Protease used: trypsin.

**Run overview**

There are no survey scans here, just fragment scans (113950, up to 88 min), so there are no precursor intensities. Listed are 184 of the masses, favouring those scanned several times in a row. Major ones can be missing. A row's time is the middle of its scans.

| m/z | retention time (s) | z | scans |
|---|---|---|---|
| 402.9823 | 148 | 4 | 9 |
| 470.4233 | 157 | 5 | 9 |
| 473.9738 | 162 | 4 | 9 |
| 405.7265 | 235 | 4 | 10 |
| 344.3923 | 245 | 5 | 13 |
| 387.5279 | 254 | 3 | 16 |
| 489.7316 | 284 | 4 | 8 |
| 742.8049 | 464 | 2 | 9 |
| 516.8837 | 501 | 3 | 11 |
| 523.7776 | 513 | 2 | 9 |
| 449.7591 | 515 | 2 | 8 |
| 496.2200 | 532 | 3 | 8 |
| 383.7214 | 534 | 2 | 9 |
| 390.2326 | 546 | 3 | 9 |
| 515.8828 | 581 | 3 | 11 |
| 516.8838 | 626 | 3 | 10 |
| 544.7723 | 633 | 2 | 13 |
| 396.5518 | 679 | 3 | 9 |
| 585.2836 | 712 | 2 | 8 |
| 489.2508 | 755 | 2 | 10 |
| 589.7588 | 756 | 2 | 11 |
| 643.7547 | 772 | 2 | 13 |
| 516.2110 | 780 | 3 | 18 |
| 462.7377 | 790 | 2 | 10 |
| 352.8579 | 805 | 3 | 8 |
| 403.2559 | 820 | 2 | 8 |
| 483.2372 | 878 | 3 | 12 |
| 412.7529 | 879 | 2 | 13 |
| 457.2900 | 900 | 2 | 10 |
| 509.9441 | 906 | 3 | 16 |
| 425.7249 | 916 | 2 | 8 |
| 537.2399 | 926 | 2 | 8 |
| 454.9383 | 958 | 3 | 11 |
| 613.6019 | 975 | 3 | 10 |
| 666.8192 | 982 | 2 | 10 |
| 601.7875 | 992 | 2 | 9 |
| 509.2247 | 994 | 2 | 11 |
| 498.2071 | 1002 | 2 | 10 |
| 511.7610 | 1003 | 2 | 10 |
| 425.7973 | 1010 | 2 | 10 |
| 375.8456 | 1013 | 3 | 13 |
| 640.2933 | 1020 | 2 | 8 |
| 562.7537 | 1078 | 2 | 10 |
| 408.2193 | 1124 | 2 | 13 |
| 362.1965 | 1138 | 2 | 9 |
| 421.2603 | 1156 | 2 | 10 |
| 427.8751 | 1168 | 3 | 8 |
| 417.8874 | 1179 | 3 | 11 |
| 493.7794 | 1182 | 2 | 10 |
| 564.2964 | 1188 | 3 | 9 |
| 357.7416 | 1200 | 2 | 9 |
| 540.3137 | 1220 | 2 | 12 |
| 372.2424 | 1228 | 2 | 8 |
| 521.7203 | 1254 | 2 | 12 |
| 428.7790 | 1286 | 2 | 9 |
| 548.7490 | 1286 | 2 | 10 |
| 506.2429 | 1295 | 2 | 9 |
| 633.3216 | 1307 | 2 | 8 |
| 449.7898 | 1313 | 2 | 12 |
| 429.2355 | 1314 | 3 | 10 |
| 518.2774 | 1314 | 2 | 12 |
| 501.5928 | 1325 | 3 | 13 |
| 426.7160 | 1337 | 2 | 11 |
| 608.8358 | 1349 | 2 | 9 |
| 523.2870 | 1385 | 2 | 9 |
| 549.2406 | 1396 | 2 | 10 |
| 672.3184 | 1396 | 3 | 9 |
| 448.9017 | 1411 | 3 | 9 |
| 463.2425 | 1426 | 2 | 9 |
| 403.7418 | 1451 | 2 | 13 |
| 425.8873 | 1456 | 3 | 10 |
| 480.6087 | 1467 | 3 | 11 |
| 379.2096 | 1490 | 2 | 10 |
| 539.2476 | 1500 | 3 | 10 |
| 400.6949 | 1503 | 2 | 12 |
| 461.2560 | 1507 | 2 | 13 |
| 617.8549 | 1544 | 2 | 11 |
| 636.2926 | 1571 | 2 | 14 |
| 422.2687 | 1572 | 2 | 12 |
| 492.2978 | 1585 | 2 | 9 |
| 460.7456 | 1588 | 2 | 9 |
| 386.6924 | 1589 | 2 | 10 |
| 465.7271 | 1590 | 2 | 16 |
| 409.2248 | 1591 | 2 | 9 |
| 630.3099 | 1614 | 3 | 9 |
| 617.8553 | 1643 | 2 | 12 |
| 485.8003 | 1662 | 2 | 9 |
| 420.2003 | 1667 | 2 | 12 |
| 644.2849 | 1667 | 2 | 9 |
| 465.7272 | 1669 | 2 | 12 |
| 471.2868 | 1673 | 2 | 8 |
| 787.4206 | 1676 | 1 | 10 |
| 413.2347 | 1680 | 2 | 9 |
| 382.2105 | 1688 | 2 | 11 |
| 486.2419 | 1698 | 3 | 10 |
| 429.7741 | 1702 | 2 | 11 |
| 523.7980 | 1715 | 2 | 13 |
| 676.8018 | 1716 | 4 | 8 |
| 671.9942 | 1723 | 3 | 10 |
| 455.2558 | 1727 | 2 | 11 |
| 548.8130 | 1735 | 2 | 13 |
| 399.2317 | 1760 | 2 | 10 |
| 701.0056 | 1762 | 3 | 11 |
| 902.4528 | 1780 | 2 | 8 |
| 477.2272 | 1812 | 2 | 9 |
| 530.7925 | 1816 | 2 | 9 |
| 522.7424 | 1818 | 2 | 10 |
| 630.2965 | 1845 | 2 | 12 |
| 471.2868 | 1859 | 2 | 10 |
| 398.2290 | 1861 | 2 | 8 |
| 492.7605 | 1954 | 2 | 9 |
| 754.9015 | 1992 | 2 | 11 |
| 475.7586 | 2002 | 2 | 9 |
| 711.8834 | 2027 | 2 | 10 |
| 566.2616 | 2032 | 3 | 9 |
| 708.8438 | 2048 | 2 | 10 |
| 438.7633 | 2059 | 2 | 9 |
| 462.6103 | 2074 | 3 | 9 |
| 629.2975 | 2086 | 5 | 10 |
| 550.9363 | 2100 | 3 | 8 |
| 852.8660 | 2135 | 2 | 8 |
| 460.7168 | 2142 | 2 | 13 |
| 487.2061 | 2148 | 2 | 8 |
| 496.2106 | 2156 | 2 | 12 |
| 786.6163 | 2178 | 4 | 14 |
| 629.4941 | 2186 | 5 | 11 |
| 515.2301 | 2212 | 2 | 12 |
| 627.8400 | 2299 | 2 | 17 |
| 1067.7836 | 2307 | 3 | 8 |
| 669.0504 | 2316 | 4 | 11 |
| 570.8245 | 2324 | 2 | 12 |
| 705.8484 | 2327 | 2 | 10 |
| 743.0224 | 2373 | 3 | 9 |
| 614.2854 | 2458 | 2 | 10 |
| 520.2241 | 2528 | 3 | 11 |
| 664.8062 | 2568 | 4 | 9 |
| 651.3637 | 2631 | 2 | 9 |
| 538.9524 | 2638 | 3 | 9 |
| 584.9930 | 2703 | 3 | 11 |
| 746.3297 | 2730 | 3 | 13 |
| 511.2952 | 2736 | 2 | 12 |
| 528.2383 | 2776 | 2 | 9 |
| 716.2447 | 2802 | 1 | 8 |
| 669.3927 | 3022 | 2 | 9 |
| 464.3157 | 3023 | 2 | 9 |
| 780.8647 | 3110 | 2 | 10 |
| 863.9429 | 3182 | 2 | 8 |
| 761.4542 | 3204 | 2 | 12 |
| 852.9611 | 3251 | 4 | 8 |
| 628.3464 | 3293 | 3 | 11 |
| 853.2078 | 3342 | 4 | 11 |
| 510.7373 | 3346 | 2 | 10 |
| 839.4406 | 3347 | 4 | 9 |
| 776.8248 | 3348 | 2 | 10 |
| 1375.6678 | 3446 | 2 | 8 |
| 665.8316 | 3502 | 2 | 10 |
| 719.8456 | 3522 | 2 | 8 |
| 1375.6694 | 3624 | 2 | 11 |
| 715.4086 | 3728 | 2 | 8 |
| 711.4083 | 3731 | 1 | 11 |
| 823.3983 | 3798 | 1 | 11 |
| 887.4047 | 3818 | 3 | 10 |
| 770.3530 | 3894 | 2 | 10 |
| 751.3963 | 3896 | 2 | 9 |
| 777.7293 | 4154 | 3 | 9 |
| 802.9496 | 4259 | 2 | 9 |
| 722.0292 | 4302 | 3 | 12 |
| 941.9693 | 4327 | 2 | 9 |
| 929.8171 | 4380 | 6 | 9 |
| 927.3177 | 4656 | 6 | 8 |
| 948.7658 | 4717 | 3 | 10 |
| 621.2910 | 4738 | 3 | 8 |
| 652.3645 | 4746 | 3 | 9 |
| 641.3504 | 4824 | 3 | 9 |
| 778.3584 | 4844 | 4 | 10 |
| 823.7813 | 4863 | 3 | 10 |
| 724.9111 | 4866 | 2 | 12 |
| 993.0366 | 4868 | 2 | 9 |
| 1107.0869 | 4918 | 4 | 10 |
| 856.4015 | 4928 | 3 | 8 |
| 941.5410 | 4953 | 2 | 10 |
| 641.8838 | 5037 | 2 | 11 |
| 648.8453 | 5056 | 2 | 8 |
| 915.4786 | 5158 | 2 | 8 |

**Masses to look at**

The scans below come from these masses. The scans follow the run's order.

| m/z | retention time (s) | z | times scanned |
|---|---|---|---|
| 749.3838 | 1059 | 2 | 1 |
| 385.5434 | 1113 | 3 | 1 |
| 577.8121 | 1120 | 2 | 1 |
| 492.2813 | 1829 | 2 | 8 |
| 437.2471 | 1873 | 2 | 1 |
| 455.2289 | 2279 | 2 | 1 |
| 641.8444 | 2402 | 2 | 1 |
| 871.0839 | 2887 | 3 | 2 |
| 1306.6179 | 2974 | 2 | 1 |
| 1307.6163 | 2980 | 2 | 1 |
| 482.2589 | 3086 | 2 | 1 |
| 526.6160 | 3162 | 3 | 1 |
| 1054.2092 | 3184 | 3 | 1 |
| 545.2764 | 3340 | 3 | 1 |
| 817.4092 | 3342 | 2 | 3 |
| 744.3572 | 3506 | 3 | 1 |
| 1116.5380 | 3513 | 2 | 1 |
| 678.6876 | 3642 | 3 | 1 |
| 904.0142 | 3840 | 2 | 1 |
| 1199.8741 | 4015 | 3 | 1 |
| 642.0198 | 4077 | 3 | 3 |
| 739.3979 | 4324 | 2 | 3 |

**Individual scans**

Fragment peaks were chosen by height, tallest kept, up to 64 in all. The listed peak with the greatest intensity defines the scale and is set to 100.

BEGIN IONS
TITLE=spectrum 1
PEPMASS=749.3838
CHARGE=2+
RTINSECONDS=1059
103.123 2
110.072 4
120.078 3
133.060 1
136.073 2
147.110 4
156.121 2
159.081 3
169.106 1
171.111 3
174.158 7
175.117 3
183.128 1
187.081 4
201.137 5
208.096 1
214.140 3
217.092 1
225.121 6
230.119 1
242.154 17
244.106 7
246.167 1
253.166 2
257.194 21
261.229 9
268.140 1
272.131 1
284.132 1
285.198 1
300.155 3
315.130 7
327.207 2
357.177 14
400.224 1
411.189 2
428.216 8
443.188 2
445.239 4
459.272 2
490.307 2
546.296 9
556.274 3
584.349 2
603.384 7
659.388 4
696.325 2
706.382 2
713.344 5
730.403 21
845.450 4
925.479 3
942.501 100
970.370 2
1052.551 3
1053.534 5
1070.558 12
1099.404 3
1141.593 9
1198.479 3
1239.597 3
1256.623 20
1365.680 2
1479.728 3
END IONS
Top candidate: LQDAQPDAISGNLR (prob. 99%)
Peak annotations: 175.12 is y1 | 225.12 is b2-NH3 | 242.15 is b2 | 300.16 is int DAI | 315.13 is int QDA | 357.18 is b3 | 411.19 is b4-NH3 | 428.22 is b4 | 443.19 is int QDAQ | 459.27 is y4 | 546.30 is y5 | 556.27 is b5 | 659.39 is y6 | 845.45 is y8 | 925.48 is y9-NH3 | 942.50 is y9 | 1052.55 is y10-H2O | 1053.53 is y10-NH3 | 1070.56 is y10 | 1141.59 is y11 | 1239.60 is y12-NH3 | 1256.62 is y12

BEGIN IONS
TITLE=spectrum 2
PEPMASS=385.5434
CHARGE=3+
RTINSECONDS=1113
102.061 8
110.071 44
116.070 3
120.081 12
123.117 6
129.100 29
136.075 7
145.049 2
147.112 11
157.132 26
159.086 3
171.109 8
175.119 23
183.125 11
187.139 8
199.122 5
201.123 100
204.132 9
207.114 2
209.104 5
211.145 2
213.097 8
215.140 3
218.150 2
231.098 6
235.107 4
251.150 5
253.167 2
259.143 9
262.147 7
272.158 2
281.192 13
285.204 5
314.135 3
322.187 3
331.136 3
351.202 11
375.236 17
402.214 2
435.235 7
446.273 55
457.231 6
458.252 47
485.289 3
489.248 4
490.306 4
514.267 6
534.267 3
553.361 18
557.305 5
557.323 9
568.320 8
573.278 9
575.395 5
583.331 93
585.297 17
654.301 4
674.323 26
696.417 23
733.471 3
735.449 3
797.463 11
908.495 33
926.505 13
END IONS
Top candidate: DIETLHALSR (prob. 99%)
Peak annotations: 110.07 is imm(H) | 175.12 is y1 | 201.12 is a2 | 209.10 is int HA | 215.14 is int TL | 231.10 is int ET | 251.15 is int LH | 322.19 is int LHA | 375.24 is y3 | 446.27 is y4 | 583.33 is y5 | 696.42 is y6 | 797.46 is y7 | 908.50 is y8-H2O | 926.51 is y8

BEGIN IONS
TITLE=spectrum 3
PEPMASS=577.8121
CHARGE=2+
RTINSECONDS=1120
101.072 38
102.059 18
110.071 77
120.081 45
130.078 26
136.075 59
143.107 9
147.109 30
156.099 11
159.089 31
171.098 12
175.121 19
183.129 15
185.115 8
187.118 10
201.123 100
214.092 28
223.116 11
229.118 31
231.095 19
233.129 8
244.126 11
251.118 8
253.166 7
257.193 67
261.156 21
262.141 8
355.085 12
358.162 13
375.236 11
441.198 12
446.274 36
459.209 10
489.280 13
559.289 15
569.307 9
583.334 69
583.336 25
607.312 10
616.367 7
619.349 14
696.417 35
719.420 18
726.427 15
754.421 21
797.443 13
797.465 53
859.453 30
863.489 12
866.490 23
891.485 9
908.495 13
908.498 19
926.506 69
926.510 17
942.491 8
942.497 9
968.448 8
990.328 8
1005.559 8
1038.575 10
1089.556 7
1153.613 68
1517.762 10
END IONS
Same neutral mass as scan 2, at another charge and at about the same time. Recurring here: that scan's y1, y3, y4, y5, y6, y7 and y8.
Top candidate: DIETLHALSR (prob. 99%)
Peak annotations: 110.07 is imm(H) | 175.12 is y1 | 201.12 is a2 | 229.12 is b2 | 358.16 is b3 | 375.24 is y3 | 441.20 is b4-H2O | 446.27 is y4 | 459.21 is b4 | 569.31 is p-NH3^2+ | 583.33 is y5 | 696.42 is y6 | 797.47 is y7 | 908.50 is y8-H2O | 926.51 is y8

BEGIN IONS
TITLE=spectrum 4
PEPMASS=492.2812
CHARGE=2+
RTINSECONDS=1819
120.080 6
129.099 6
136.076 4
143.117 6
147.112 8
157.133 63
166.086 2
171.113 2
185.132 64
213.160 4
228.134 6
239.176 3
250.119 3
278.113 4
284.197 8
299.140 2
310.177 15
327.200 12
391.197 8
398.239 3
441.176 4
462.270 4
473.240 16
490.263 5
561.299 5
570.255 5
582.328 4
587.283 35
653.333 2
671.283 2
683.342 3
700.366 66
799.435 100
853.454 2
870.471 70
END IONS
Top candidate: LAVLNYYK (prob. 99%)
Peak annotations: 136.08 is imm(Y) | 143.12 is int AV-CO | 147.11 is y1 | 157.13 is a2 | 171.11 is int AV | 213.16 is int VL | 228.13 is int LN | 250.12 is int NY-CO | 278.11 is int NY | 284.20 is b3 | 310.18 is y2 | 327.20 is int VLN | 391.20 is int LNY | 398.24 is int AVLN | 441.18 is int NYY | 473.24 is y3 | 490.26 is int VLNY | 570.26 is y4-NH3 | 587.28 is y4 | 683.34 is y5-NH3 | 700.37 is y5 | 799.44 is y6 | 870.47 is y7

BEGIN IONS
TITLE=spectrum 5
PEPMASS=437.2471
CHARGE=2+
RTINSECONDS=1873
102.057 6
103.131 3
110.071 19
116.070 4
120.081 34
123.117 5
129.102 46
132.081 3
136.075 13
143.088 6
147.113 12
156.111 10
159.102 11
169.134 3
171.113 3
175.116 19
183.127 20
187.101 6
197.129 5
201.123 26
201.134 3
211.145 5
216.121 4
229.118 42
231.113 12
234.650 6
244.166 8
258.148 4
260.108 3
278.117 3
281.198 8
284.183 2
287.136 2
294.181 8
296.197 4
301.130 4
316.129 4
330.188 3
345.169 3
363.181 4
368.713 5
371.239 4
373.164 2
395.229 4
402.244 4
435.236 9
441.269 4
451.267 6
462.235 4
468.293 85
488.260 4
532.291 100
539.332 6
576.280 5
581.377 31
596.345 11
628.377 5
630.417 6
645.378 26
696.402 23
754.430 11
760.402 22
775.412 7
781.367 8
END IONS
Top candidate: LDLPLM[Oxidation]R (prob. 98%)
Peak annotations: 175.12 is y1 | 201.12 is a2 | 229.12 is b2 | 371.24 is y3-CH4SO | 435.24 is y3 | 468.29 is y4-CH4SO | 532.29 is y4 | 581.38 is y5-CH4SO | 645.38 is y5 | 696.40 is y6-CH4SO | 760.40 is y6

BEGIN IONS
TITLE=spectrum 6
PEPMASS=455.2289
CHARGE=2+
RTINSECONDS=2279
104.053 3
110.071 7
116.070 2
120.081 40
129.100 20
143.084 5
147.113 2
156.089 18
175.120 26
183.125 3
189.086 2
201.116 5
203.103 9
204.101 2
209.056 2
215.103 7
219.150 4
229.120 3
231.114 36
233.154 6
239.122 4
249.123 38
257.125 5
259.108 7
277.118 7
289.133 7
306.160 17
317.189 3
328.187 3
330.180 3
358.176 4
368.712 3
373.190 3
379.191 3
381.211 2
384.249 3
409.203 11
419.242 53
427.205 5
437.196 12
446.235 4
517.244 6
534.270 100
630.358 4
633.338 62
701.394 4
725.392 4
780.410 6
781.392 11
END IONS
Top candidate: EFVDLMR (prob. 99%)
Peak annotations: 104.05 is imm(M) | 120.08 is imm(F) | 175.12 is y1 | 215.10 is int VD | 229.12 is int DL | 249.12 is a2 | 259.11 is b2-H2O | 277.12 is b2 | 289.13 is y2-NH3 | 306.16 is y2 | 328.19 is int VDL | 358.18 is b3-H2O | 419.24 is y3 | 517.24 is y4-NH3 | 534.27 is y4 | 633.34 is y5 | 780.41 is y6

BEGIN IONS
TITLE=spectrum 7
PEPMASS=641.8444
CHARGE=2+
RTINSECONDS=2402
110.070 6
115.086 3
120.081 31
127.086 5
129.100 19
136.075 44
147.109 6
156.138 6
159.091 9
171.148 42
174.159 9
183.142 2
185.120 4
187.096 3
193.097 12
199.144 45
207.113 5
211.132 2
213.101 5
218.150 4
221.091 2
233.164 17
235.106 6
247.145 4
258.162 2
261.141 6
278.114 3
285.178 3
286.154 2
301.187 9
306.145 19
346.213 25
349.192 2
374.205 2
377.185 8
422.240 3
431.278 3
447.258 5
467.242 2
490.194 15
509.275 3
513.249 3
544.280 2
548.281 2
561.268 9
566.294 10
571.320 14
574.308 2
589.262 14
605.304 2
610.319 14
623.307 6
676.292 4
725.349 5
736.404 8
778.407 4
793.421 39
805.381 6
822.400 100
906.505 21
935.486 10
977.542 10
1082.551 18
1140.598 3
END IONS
Top candidate: AAYALGGLGSGFAK (prob. 99%)
Peak annotations: 115.09 is a2 | 120.08 is imm(F) | 136.08 is imm(Y) | 218.15 is y2 | 306.15 is b3 | 377.19 is b4 | 422.24 is y4 | 509.28 is y5 | 548.28 is y6-H2O | 566.29 is y6 | 736.40 is y8 | 793.42 is y9 | 906.51 is y10 | 977.54 is y11 | 1140.60 is y12
Probably mixed in: VVFIPDYNVSK (2+, m/z 640.85): 199.14 is b2 | 346.21 is b3 | 447.26 is y4 | 610.32 is y5 | 725.35 is y6 | 822.40 is y7 | 935.49 is y8 | 1082.55 is y9

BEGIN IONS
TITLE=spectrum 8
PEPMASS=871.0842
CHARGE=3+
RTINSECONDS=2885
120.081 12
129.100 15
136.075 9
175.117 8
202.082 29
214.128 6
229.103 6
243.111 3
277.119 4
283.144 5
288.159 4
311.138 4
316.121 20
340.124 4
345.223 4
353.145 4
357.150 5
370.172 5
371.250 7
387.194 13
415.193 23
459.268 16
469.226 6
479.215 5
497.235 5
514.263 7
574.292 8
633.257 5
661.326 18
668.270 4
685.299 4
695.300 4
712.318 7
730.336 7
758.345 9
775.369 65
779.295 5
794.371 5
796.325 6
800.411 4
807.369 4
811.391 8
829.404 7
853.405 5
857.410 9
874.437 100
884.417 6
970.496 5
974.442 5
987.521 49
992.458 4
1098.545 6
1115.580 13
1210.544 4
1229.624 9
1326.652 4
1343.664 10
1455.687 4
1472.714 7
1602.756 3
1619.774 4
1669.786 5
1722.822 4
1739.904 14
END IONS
Top candidate: SNNVVDTVYFENNQIVNSDNGLR (prob. 99%)
Peak annotations: 120.08 is imm(F) | 136.08 is imm(Y) | 175.12 is y1 | 202.08 is b2 | 243.11 is int NQ | 277.12 is int FE | 283.14 is int YF-CO | 311.14 is int YF | 316.12 is b3 | 345.22 is y3 | 357.15 is int NNQ | 415.19 is b4 | 459.27 is y4 | 479.22 is int DTVY | 497.24 is b5-NH3 | 514.26 is b5 | 574.29 is y5 | 661.33 is y6 | 730.34 is b7 | 758.35 is y7-NH3 | 775.37 is y7 | 811.39 is b8-H2O | 829.40 is b8 | 857.41 is y8-NH3 | 874.44 is y8 | 970.50 is y9-NH3 | 987.52 is y9 | 1098.55 is y10-NH3 | 1115.58 is y10 | 1229.62 is y11 | 1343.66 is y12 | 1455.69 is y13-NH3 | 1472.71 is y13 | 1602.76 is y14-NH3 | 1619.77 is y14

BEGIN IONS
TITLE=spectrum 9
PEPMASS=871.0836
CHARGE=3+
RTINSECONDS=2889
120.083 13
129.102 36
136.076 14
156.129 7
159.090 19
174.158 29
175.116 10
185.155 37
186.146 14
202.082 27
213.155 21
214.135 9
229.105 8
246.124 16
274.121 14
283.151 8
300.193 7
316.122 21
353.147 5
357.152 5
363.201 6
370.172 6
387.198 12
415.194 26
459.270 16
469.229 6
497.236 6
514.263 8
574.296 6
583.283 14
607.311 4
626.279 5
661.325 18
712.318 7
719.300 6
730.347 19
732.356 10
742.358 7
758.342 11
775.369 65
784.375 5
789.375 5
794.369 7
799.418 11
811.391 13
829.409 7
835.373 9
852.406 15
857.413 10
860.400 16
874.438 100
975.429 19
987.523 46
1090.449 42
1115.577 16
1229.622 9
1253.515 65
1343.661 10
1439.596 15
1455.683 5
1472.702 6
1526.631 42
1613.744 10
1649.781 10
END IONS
The same precursor as scan 8 and at about the same time. The peaks in common include scan 8's y6, y7, y8, y9, y10, y11, y12 and y13.
Top candidate: SNNVVDTVYFENNQIVNSDNGLR (prob. 99%)
Peak annotations: 120.08 is imm(F) | 136.08 is imm(Y) | 175.12 is y1 | 202.08 is b2 | 316.12 is b3 | 357.15 is int NNQ | 387.20 is a4 | 415.19 is b4 | 459.27 is y4 | 497.24 is b5-NH3 | 514.26 is b5 | 574.30 is y5 | 661.33 is y6 | 712.32 is b7-H2O | 730.35 is b7 | 758.34 is y7-NH3 | 775.37 is y7 | 811.39 is b8-H2O | 829.41 is b8 | 857.41 is y8-NH3 | 874.44 is y8 | 975.43 is b9-NH3 | 987.52 is y9 | 1115.58 is y10 | 1229.62 is y11 | 1343.66 is y12 | 1455.68 is y13-NH3 | 1472.70 is y13

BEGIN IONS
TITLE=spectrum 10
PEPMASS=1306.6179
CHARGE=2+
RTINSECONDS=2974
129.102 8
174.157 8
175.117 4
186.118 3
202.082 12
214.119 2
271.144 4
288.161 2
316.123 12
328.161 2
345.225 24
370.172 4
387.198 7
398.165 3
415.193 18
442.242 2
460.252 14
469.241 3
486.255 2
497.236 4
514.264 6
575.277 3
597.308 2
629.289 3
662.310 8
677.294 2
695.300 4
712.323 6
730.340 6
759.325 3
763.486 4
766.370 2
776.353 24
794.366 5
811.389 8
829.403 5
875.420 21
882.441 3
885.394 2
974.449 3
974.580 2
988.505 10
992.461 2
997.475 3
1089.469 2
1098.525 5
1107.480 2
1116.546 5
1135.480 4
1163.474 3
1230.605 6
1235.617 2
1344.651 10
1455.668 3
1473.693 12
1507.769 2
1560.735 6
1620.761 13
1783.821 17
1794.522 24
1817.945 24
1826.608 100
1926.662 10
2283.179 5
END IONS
Compared with scan 8, this peptide measures about 0.99 Da heavier. Recurring here: scan 8's b2, b3, b4, b5, b7, b8, y1 and y3. Moved by the same mass: scan 8's y4 to 460.25, y5 to 575.28, y6 to 662.31, y7 to 776.35, y8 to 875.42.
Top candidate: SNNVVDTVYFENNQIVNSDN[Deamidated]GLR (prob. 99%)
Peak annotations: 175.12 is y1 | 202.08 is b2 | 214.12 is int NV | 316.12 is b3 | 328.16 is int NNV | 345.23 is y3 | 387.20 is a4 | 398.17 is b4-NH3 | 415.19 is b4 | 442.24 is y4-H2O | 460.25 is y4 | 497.24 is b5-NH3 | 514.26 is b5 | 575.28 is y5 | 629.29 is b6 | 662.31 is y6 | 712.32 is b7-H2O | 730.34 is b7 | 759.33 is y7-NH3 | 776.35 is y7 | 811.39 is b8-H2O | 829.40 is b8 | 875.42 is y8 | 974.45 is b9-H2O | 988.51 is y9 | 992.46 is b9 | 1230.61 is y11 | 1344.65 is y12 | 1455.67 is y13-H2O | 1473.69 is y13 | 1620.76 is y14 | 1783.82 is y15

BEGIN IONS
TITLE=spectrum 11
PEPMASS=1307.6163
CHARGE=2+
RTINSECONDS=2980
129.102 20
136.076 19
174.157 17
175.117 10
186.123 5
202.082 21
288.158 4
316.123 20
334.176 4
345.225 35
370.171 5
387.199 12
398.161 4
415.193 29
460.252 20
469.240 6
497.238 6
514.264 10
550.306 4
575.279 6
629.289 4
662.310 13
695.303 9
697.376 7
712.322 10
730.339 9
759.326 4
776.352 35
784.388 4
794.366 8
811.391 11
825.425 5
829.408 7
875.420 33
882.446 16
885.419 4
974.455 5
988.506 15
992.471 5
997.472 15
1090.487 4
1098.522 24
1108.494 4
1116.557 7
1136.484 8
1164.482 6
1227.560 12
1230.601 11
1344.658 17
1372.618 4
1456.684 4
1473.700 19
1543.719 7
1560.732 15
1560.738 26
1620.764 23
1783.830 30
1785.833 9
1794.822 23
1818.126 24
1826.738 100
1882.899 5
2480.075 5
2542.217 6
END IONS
Top candidate: SNNVVDTVYFENNQIVNSDN[Deamidated]GLR via the M+2 peak (prob. 90%)
Peak annotations: 136.08 is imm(Y) | 175.12 is y1 | 202.08 is b2 | 316.12 is b3 | 345.23 is y3 | 387.20 is a4 | 398.16 is b4-NH3 | 415.19 is b4 | 460.25 is y4 | 497.24 is b5-NH3 | 514.26 is b5 | 575.28 is y5 | 629.29 is b6 | 662.31 is y6 | 712.32 is b7-H2O | 730.34 is b7 | 759.33 is y7-NH3 | 776.35 is y7 | 811.39 is b8-H2O | 829.41 is b8 | 875.42 is y8 | 974.46 is b9-H2O | 988.51 is y9 | 992.47 is b9 | 1116.56 is y10 | 1230.60 is y11 | 1344.66 is y12 | 1456.68 is y13-NH3 | 1473.70 is y13 | 1620.76 is y14 | 1783.83 is y15 | 1882.90 is y16

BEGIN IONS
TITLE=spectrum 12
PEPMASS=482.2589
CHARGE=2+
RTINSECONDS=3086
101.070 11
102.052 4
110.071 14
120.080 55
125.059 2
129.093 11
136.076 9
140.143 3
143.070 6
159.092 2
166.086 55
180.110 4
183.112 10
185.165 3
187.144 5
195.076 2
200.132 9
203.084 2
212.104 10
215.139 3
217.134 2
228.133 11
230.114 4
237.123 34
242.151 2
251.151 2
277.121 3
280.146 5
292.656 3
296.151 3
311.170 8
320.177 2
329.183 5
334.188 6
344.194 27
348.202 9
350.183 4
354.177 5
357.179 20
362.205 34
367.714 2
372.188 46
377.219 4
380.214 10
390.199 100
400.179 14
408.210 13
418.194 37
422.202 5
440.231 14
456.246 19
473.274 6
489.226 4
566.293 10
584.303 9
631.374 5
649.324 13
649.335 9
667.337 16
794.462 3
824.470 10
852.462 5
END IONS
Top candidate: QVEVQTIF (prob. 95%)
Peak annotations: 101.07 is a1 | 120.08 is imm(F) | 166.09 is y1 | 228.13 is b2 | 329.18 is a3 | 357.18 is b3 | 362.21 is y3-H2O | 380.21 is y3 | 456.25 is b4 | 566.29 is b5-H2O | 584.30 is b5 | 667.34 is b6-H2O

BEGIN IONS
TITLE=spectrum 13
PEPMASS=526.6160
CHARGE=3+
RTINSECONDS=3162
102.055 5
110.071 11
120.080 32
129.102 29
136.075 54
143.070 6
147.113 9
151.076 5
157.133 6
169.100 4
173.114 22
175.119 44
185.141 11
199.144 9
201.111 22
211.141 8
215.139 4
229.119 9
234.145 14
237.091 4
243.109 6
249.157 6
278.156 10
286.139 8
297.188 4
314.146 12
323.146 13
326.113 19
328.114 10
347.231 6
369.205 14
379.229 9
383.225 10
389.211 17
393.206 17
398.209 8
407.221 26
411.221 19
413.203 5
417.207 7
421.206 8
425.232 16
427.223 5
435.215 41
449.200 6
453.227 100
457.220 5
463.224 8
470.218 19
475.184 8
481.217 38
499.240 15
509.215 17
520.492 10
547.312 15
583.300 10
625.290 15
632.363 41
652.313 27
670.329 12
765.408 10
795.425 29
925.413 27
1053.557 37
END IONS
Top candidate: AHNFISLYGDLLSK (prob. 99%)
Peak annotations: 110.07 is imm(H) | 120.08 is imm(F) | 129.10 is y1-H2O | 136.08 is imm(Y) | 147.11 is y1 | 234.15 is y2 | 286.14 is int GDL | 323.15 is b3 | 347.23 is y3 | 389.21 is y7-H2O^2+ | 421.21 is int SLYG | 470.22 is b4 | 583.30 is b5 | 632.36 is y6 | 652.31 is b6-H2O | 670.33 is b6 | 765.41 is b7-H2O | 795.43 is y7

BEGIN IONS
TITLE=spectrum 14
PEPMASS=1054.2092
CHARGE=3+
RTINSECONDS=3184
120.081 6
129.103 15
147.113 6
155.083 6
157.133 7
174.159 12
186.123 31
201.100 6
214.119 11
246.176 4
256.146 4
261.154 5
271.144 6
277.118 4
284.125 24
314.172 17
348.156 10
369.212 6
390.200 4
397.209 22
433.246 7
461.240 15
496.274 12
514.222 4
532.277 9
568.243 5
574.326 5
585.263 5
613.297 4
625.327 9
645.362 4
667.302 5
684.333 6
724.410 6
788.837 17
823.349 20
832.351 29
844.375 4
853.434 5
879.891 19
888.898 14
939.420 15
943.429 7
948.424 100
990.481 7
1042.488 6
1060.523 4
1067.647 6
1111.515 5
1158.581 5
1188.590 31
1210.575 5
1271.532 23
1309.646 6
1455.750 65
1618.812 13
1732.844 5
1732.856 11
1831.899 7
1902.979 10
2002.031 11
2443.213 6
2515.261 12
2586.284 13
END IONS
Top candidate: IAEFLAANDNVVAVNYPGLPTHESYEVVK via the M+1 peak (prob. 99%)
Peak annotations: 120.08 is imm(F) | 129.10 is y1-H2O | 147.11 is y1 | 157.13 is a2 | 314.17 is b3 | 348.16 is int AEF | 369.21 is int GLPT | 390.20 is int EFL | 433.25 is a4 | 461.24 is b4 | 574.33 is b5 | 645.36 is b6 | 853.43 is y7 | 1042.49 is b10-NH3 | 1158.58 is b11 | 1188.59 is y10 | 1455.75 is y13 | 1618.81 is y14 | 1732.86 is y15 | 2002.03 is y18 | 2515.26 is y23 | 2586.28 is y24

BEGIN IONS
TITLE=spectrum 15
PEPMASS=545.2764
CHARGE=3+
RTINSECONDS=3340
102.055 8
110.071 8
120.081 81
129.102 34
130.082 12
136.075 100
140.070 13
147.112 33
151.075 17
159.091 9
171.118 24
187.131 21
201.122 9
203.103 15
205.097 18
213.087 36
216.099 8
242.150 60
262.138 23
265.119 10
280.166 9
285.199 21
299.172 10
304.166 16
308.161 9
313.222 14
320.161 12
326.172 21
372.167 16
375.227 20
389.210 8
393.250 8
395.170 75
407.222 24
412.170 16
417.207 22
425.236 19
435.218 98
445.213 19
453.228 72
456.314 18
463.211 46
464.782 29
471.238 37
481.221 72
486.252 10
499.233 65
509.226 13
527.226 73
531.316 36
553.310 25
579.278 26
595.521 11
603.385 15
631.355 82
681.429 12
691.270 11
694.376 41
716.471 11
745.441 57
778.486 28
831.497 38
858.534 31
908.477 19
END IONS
Top candidate: YTTNVFDVYGVIDK (prob. 95%)
Peak annotations: 120.08 is imm(F) | 129.10 is y1-H2O | 136.08 is imm(Y) | 147.11 is y1 | 262.14 is y2 | 265.12 is b2 | 320.16 is int VYG | 375.23 is y3 | 531.32 is y5 | 579.28 is b5 | 694.38 is y6 | 908.48 is y8

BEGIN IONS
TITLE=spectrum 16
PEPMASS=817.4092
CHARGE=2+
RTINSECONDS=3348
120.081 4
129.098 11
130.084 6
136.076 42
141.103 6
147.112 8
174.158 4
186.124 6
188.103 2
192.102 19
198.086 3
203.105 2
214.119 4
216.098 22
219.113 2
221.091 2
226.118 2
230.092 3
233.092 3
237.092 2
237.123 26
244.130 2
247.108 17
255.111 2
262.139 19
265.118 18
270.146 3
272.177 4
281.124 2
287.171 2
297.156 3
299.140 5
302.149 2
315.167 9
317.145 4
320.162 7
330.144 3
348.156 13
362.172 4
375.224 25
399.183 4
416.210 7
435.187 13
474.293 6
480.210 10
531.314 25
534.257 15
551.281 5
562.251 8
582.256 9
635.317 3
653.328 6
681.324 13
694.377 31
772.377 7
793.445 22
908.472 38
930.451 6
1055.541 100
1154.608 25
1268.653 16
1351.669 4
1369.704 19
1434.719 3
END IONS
Same neutral mass as scan 15, at another charge and at about the same time. Recurring here: scan 15's b2, y1, y2, y3, y5, y6 and y8.
Top candidate: YTTNVFDVYGVIDK (prob. 99%)
Peak annotations: 120.08 is imm(F) | 136.08 is imm(Y) | 147.11 is y1 | 186.12 is int NV-CO | 188.10 is int TN-CO | 198.09 is int TN-H2O | 203.11 is int TT | 214.12 is int NV | 216.10 is int TN | 221.09 is int YG | 237.12 is a2 | 244.13 is y2-H2O | 247.11 is b2-H2O | 262.14 is y2 | 265.12 is b2 | 297.16 is int TNV-H2O | 315.17 is int TNV | 317.15 is int TTN | 320.16 is int VYG | 348.16 is b3-H2O | 362.17 is int VFD | 375.22 is y3 | 435.19 is int DVYG | 474.29 is y4 | 480.21 is b4 | 531.31 is y5 | 562.25 is b5-NH3 | 694.38 is y6 | 793.45 is y7 | 908.47 is y8 | 1055.54 is y9 | 1154.61 is y10 | 1268.65 is y11 | 1369.70 is y12

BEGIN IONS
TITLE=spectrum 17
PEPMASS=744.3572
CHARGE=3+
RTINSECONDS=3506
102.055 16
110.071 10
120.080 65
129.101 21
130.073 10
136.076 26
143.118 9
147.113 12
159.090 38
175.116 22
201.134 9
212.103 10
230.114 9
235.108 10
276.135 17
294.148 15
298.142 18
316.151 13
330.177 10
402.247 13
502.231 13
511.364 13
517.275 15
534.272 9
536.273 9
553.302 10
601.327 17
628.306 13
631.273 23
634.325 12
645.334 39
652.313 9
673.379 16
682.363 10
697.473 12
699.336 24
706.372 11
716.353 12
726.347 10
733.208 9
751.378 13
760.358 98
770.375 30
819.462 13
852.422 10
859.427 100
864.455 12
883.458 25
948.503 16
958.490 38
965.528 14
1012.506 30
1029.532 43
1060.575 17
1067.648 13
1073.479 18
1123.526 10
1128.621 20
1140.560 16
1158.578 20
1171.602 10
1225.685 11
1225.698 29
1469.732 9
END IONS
Top candidate: DSLWQSENLEAVVDQDVQR (prob. 99%)
Peak annotations: 102.06 is imm(E) | 159.09 is imm(W) | 175.12 is y1 | 298.14 is b3-H2O | 316.15 is b3 | 402.25 is y3 | 502.23 is b4 | 517.28 is y4 | 628.31 is y5-NH3 | 645.33 is y5 | 760.36 is y6 | 859.43 is y7 | 958.49 is y8 | 1012.51 is y9-NH3 | 1029.53 is y9 | 1073.48 is b9 | 1140.56 is y10-H2O | 1158.58 is y10

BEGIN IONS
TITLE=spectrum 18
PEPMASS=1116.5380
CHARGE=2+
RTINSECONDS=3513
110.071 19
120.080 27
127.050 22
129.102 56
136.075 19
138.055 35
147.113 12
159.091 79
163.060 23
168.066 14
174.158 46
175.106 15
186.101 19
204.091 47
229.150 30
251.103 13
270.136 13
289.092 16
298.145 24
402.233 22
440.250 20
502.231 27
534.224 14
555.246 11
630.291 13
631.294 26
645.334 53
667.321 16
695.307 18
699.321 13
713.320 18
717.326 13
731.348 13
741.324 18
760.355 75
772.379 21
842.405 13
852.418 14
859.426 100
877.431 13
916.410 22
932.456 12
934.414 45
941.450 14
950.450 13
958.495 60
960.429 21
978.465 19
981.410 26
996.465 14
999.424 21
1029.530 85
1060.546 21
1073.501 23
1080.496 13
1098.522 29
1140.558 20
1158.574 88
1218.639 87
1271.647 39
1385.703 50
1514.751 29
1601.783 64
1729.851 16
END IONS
Top candidate: DSLWQSENLEAVVDQDVQR via the M+1 peak (prob. 99%)
Peak annotations: 159.09 is imm(W) | 298.15 is b3-H2O | 502.23 is b4 | 630.29 is b5 | 631.29 is b5 M+1 | 645.33 is y5 | 699.32 is b6-H2O | 717.33 is b6 | 760.36 is y6 | 842.41 is y7-NH3 | 859.43 is y7 | 958.50 is y8 | 1029.53 is y9 | 1073.50 is b9 | 1140.56 is y10-H2O | 1158.57 is y10 | 1271.65 is y11 | 1385.70 is y12 | 1514.75 is y13 | 1601.78 is y14 | 1729.85 is y15

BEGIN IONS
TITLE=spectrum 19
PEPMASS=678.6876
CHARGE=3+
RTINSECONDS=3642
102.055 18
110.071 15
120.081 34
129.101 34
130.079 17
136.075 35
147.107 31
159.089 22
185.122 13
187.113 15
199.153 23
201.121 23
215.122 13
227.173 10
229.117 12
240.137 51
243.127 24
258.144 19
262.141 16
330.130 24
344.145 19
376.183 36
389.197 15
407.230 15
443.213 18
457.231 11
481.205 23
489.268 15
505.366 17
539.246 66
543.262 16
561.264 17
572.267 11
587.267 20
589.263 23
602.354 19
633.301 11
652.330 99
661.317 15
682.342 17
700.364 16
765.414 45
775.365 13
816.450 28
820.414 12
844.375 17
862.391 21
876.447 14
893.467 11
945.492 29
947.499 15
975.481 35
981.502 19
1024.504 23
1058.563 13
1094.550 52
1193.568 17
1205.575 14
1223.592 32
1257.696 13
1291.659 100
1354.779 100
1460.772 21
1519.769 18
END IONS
Top candidate: KAPSFDESLLEDVIDVQK via the M+1 peak (prob. 90%)
Peak annotations: 102.06 is imm(E) | 120.08 is imm(F) | 129.10 is y1-H2O | 258.14 is y2-NH3 | 489.27 is y4 | 602.35 is y5 | 775.37 is b7 | 816.45 is y7 | 862.39 is b8 | 945.49 is y8 | 975.48 is b9

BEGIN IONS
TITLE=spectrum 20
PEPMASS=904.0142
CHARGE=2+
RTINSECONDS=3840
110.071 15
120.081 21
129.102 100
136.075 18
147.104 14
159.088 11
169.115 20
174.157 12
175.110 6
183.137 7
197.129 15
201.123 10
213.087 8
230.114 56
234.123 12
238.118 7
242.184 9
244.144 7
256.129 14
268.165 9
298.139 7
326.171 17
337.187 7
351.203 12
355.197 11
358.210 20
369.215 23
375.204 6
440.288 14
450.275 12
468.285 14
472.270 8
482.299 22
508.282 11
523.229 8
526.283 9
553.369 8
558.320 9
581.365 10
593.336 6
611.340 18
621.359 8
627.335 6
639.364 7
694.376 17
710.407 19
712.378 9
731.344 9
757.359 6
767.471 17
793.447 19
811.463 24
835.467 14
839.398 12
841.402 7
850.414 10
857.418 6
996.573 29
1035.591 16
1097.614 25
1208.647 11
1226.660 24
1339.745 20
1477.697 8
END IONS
Top candidate: VPASLLETPIDLSLKPN (prob. 99%)
Peak annotations: 197.13 is b2 | 213.09 is y2-NH3 | 230.11 is y2 | 238.12 is int PAS-H2O | 256.13 is int PAS | 268.17 is b3 | 326.17 is int PID | 337.19 is b4-H2O | 355.20 is b4 | 358.21 is y3 | 369.22 is int PASL | 440.29 is a5 | 450.28 is b5-H2O | 468.29 is b5 | 482.30 is int PASLL | 526.28 is int PIDLS | 553.37 is a6 | 558.32 is y5 | 581.37 is b6 | 611.34 is int PASLLE | 710.41 is b7 | 793.45 is b8-H2O | 811.46 is b8 | 996.57 is y9 | 1097.61 is y10 | 1208.65 is y11-H2O | 1226.66 is y11 | 1339.75 is y12

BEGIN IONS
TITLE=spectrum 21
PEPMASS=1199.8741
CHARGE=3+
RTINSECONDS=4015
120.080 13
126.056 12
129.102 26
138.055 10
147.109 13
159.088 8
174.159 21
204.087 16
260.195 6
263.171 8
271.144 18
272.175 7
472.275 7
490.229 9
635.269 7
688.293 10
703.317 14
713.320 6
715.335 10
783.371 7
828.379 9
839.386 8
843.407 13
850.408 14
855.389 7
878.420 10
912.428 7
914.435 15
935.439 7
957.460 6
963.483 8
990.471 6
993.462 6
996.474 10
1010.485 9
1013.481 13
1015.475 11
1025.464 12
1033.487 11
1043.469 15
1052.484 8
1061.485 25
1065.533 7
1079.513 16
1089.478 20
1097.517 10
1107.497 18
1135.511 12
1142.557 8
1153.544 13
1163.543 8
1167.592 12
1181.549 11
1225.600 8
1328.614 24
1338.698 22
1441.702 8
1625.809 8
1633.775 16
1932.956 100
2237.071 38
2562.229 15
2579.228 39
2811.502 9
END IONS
Top candidate: DALNSAMAEEM[Oxidation]DRDDDVFIIGEEVAQYNGAYK via the M+2 peak (prob. 45%) or DALNSAM[Oxidation]AEEMDRDDDVFIIGEEVAQYNGAYK via the M+2 peak (prob. 10%) or none of these (prob. 45%)
Peak annotations under the best match: 120.08 is imm(F) | 129.10 is y1-H2O | 703.32 is b7 | 715.34 is y6 | 843.41 is y7 | 914.44 is y8 | 996.47 is y9-NH3 | 1142.56 is y10 | 1328.61 is y12 | 1441.70 is y13

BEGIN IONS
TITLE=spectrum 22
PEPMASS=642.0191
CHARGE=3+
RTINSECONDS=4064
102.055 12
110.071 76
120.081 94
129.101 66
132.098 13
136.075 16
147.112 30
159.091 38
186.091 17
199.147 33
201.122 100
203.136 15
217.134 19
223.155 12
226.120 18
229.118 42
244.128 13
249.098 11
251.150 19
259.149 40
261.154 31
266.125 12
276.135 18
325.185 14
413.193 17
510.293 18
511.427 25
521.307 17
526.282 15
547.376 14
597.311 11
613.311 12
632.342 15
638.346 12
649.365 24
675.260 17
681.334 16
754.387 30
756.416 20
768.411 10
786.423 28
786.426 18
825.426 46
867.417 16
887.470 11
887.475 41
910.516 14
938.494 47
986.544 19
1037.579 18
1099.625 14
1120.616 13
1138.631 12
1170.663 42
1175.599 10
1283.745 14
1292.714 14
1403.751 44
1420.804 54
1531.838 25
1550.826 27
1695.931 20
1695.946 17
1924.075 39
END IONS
Top candidate: DLFQHLALVTHQFLNK (prob. 99%)
Peak annotations: 110.07 is imm(H) | 120.08 is imm(F) | 129.10 is y1-H2O | 147.11 is y1 | 201.12 is a2 | 223.16 is int HL-CO | 229.12 is b2 | 244.13 is y2-NH3 | 251.15 is int HL | 261.15 is y2 | 266.13 is int QH | 276.14 is int FQ | 325.19 is y5^2+ | 413.19 is int FQH | 510.29 is b9-H2O^2+ | 521.31 is y4 | 632.34 is y5-NH3 | 638.35 is b11^2+ | 649.37 is y5 | 754.39 is b6 | 786.43 is y6 | 825.43 is b7 | 887.48 is y7 | 986.54 is y8 | 1037.58 is b9 | 1099.63 is y9 | 1120.62 is b10-H2O | 1138.63 is b10 | 1170.66 is y10 | 1283.75 is y11 | 1403.75 is b12 | 1420.80 is y12 | 1531.84 is y13-NH3 | 1550.83 is b13 | 1695.93 is y14

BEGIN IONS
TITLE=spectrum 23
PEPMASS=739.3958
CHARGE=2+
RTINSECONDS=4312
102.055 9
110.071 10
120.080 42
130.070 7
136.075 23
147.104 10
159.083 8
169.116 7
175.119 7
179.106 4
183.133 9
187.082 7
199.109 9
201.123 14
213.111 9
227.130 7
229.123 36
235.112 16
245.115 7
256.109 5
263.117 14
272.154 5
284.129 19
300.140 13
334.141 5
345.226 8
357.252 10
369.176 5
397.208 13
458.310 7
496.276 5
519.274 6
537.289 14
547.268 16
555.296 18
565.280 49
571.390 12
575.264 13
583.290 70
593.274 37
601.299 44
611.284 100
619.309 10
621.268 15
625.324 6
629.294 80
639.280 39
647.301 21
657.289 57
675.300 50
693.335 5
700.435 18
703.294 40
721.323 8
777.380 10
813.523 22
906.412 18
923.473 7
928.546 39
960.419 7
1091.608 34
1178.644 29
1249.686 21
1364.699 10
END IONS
Top candidate: LDASYDLELLLGR (prob. 99%)
Peak annotations: 102.06 is imm(E) | 136.08 is imm(Y) | 175.12 is y1 | 201.12 is a2 | 345.23 is y3 | 369.18 is b4-H2O | 458.31 is y4 | 571.39 is y5 | 700.44 is y6 | 813.52 is y7 | 928.55 is y8 | 1091.61 is y9 | 1178.64 is y10 | 1249.69 is y11 | 1364.70 is y12

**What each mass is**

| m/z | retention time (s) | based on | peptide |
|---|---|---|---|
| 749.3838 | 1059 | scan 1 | LQDAQPDAISGNLR |
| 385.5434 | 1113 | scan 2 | DIETLHALSR |
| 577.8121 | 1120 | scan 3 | DIETLHALSR |
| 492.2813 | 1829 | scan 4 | LAVLNYYK |
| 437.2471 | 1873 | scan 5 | LDLPLM[Oxidation]R |
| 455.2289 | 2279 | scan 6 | EFVDLMR |
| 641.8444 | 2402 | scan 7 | AAYALGGLGSGFAK |
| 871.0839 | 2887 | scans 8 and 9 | SNNVVDTVYFENNQIVNSDNGLR |
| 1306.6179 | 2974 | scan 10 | SNNVVDTVYFENNQIVNSDN[Deamidated]GLR |
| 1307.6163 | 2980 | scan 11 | SNNVVDTVYFENNQIVNSDN[Deamidated]GLR via the M+2 peak |
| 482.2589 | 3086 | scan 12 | QVEVQTIF |
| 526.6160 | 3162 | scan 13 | AHNFISLYGDLLSK |
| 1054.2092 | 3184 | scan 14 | IAEFLAANDNVVAVNYPGLPTHESYEVVK via the M+1 peak |
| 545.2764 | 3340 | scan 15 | YTTNVFDVYGVIDK |
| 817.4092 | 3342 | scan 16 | YTTNVFDVYGVIDK |
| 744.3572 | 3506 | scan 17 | DSLWQSENLEAVVDQDVQR |
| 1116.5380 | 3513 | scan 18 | DSLWQSENLEAVVDQDVQR via the M+1 peak |
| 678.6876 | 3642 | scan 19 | KAPSFDESLLEDVIDVQK via the M+1 peak |
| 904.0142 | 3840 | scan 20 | VPASLLETPIDLSLKPN |
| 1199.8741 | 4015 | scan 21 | DALNSAMAEEM[Oxidation]DRDDDVFIIGEEVAQYNGAYK via the M+2 peak (only a guess) |
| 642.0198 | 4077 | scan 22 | DLFQHLALVTHQFLNK |
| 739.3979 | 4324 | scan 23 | LDASYDLELLLGR |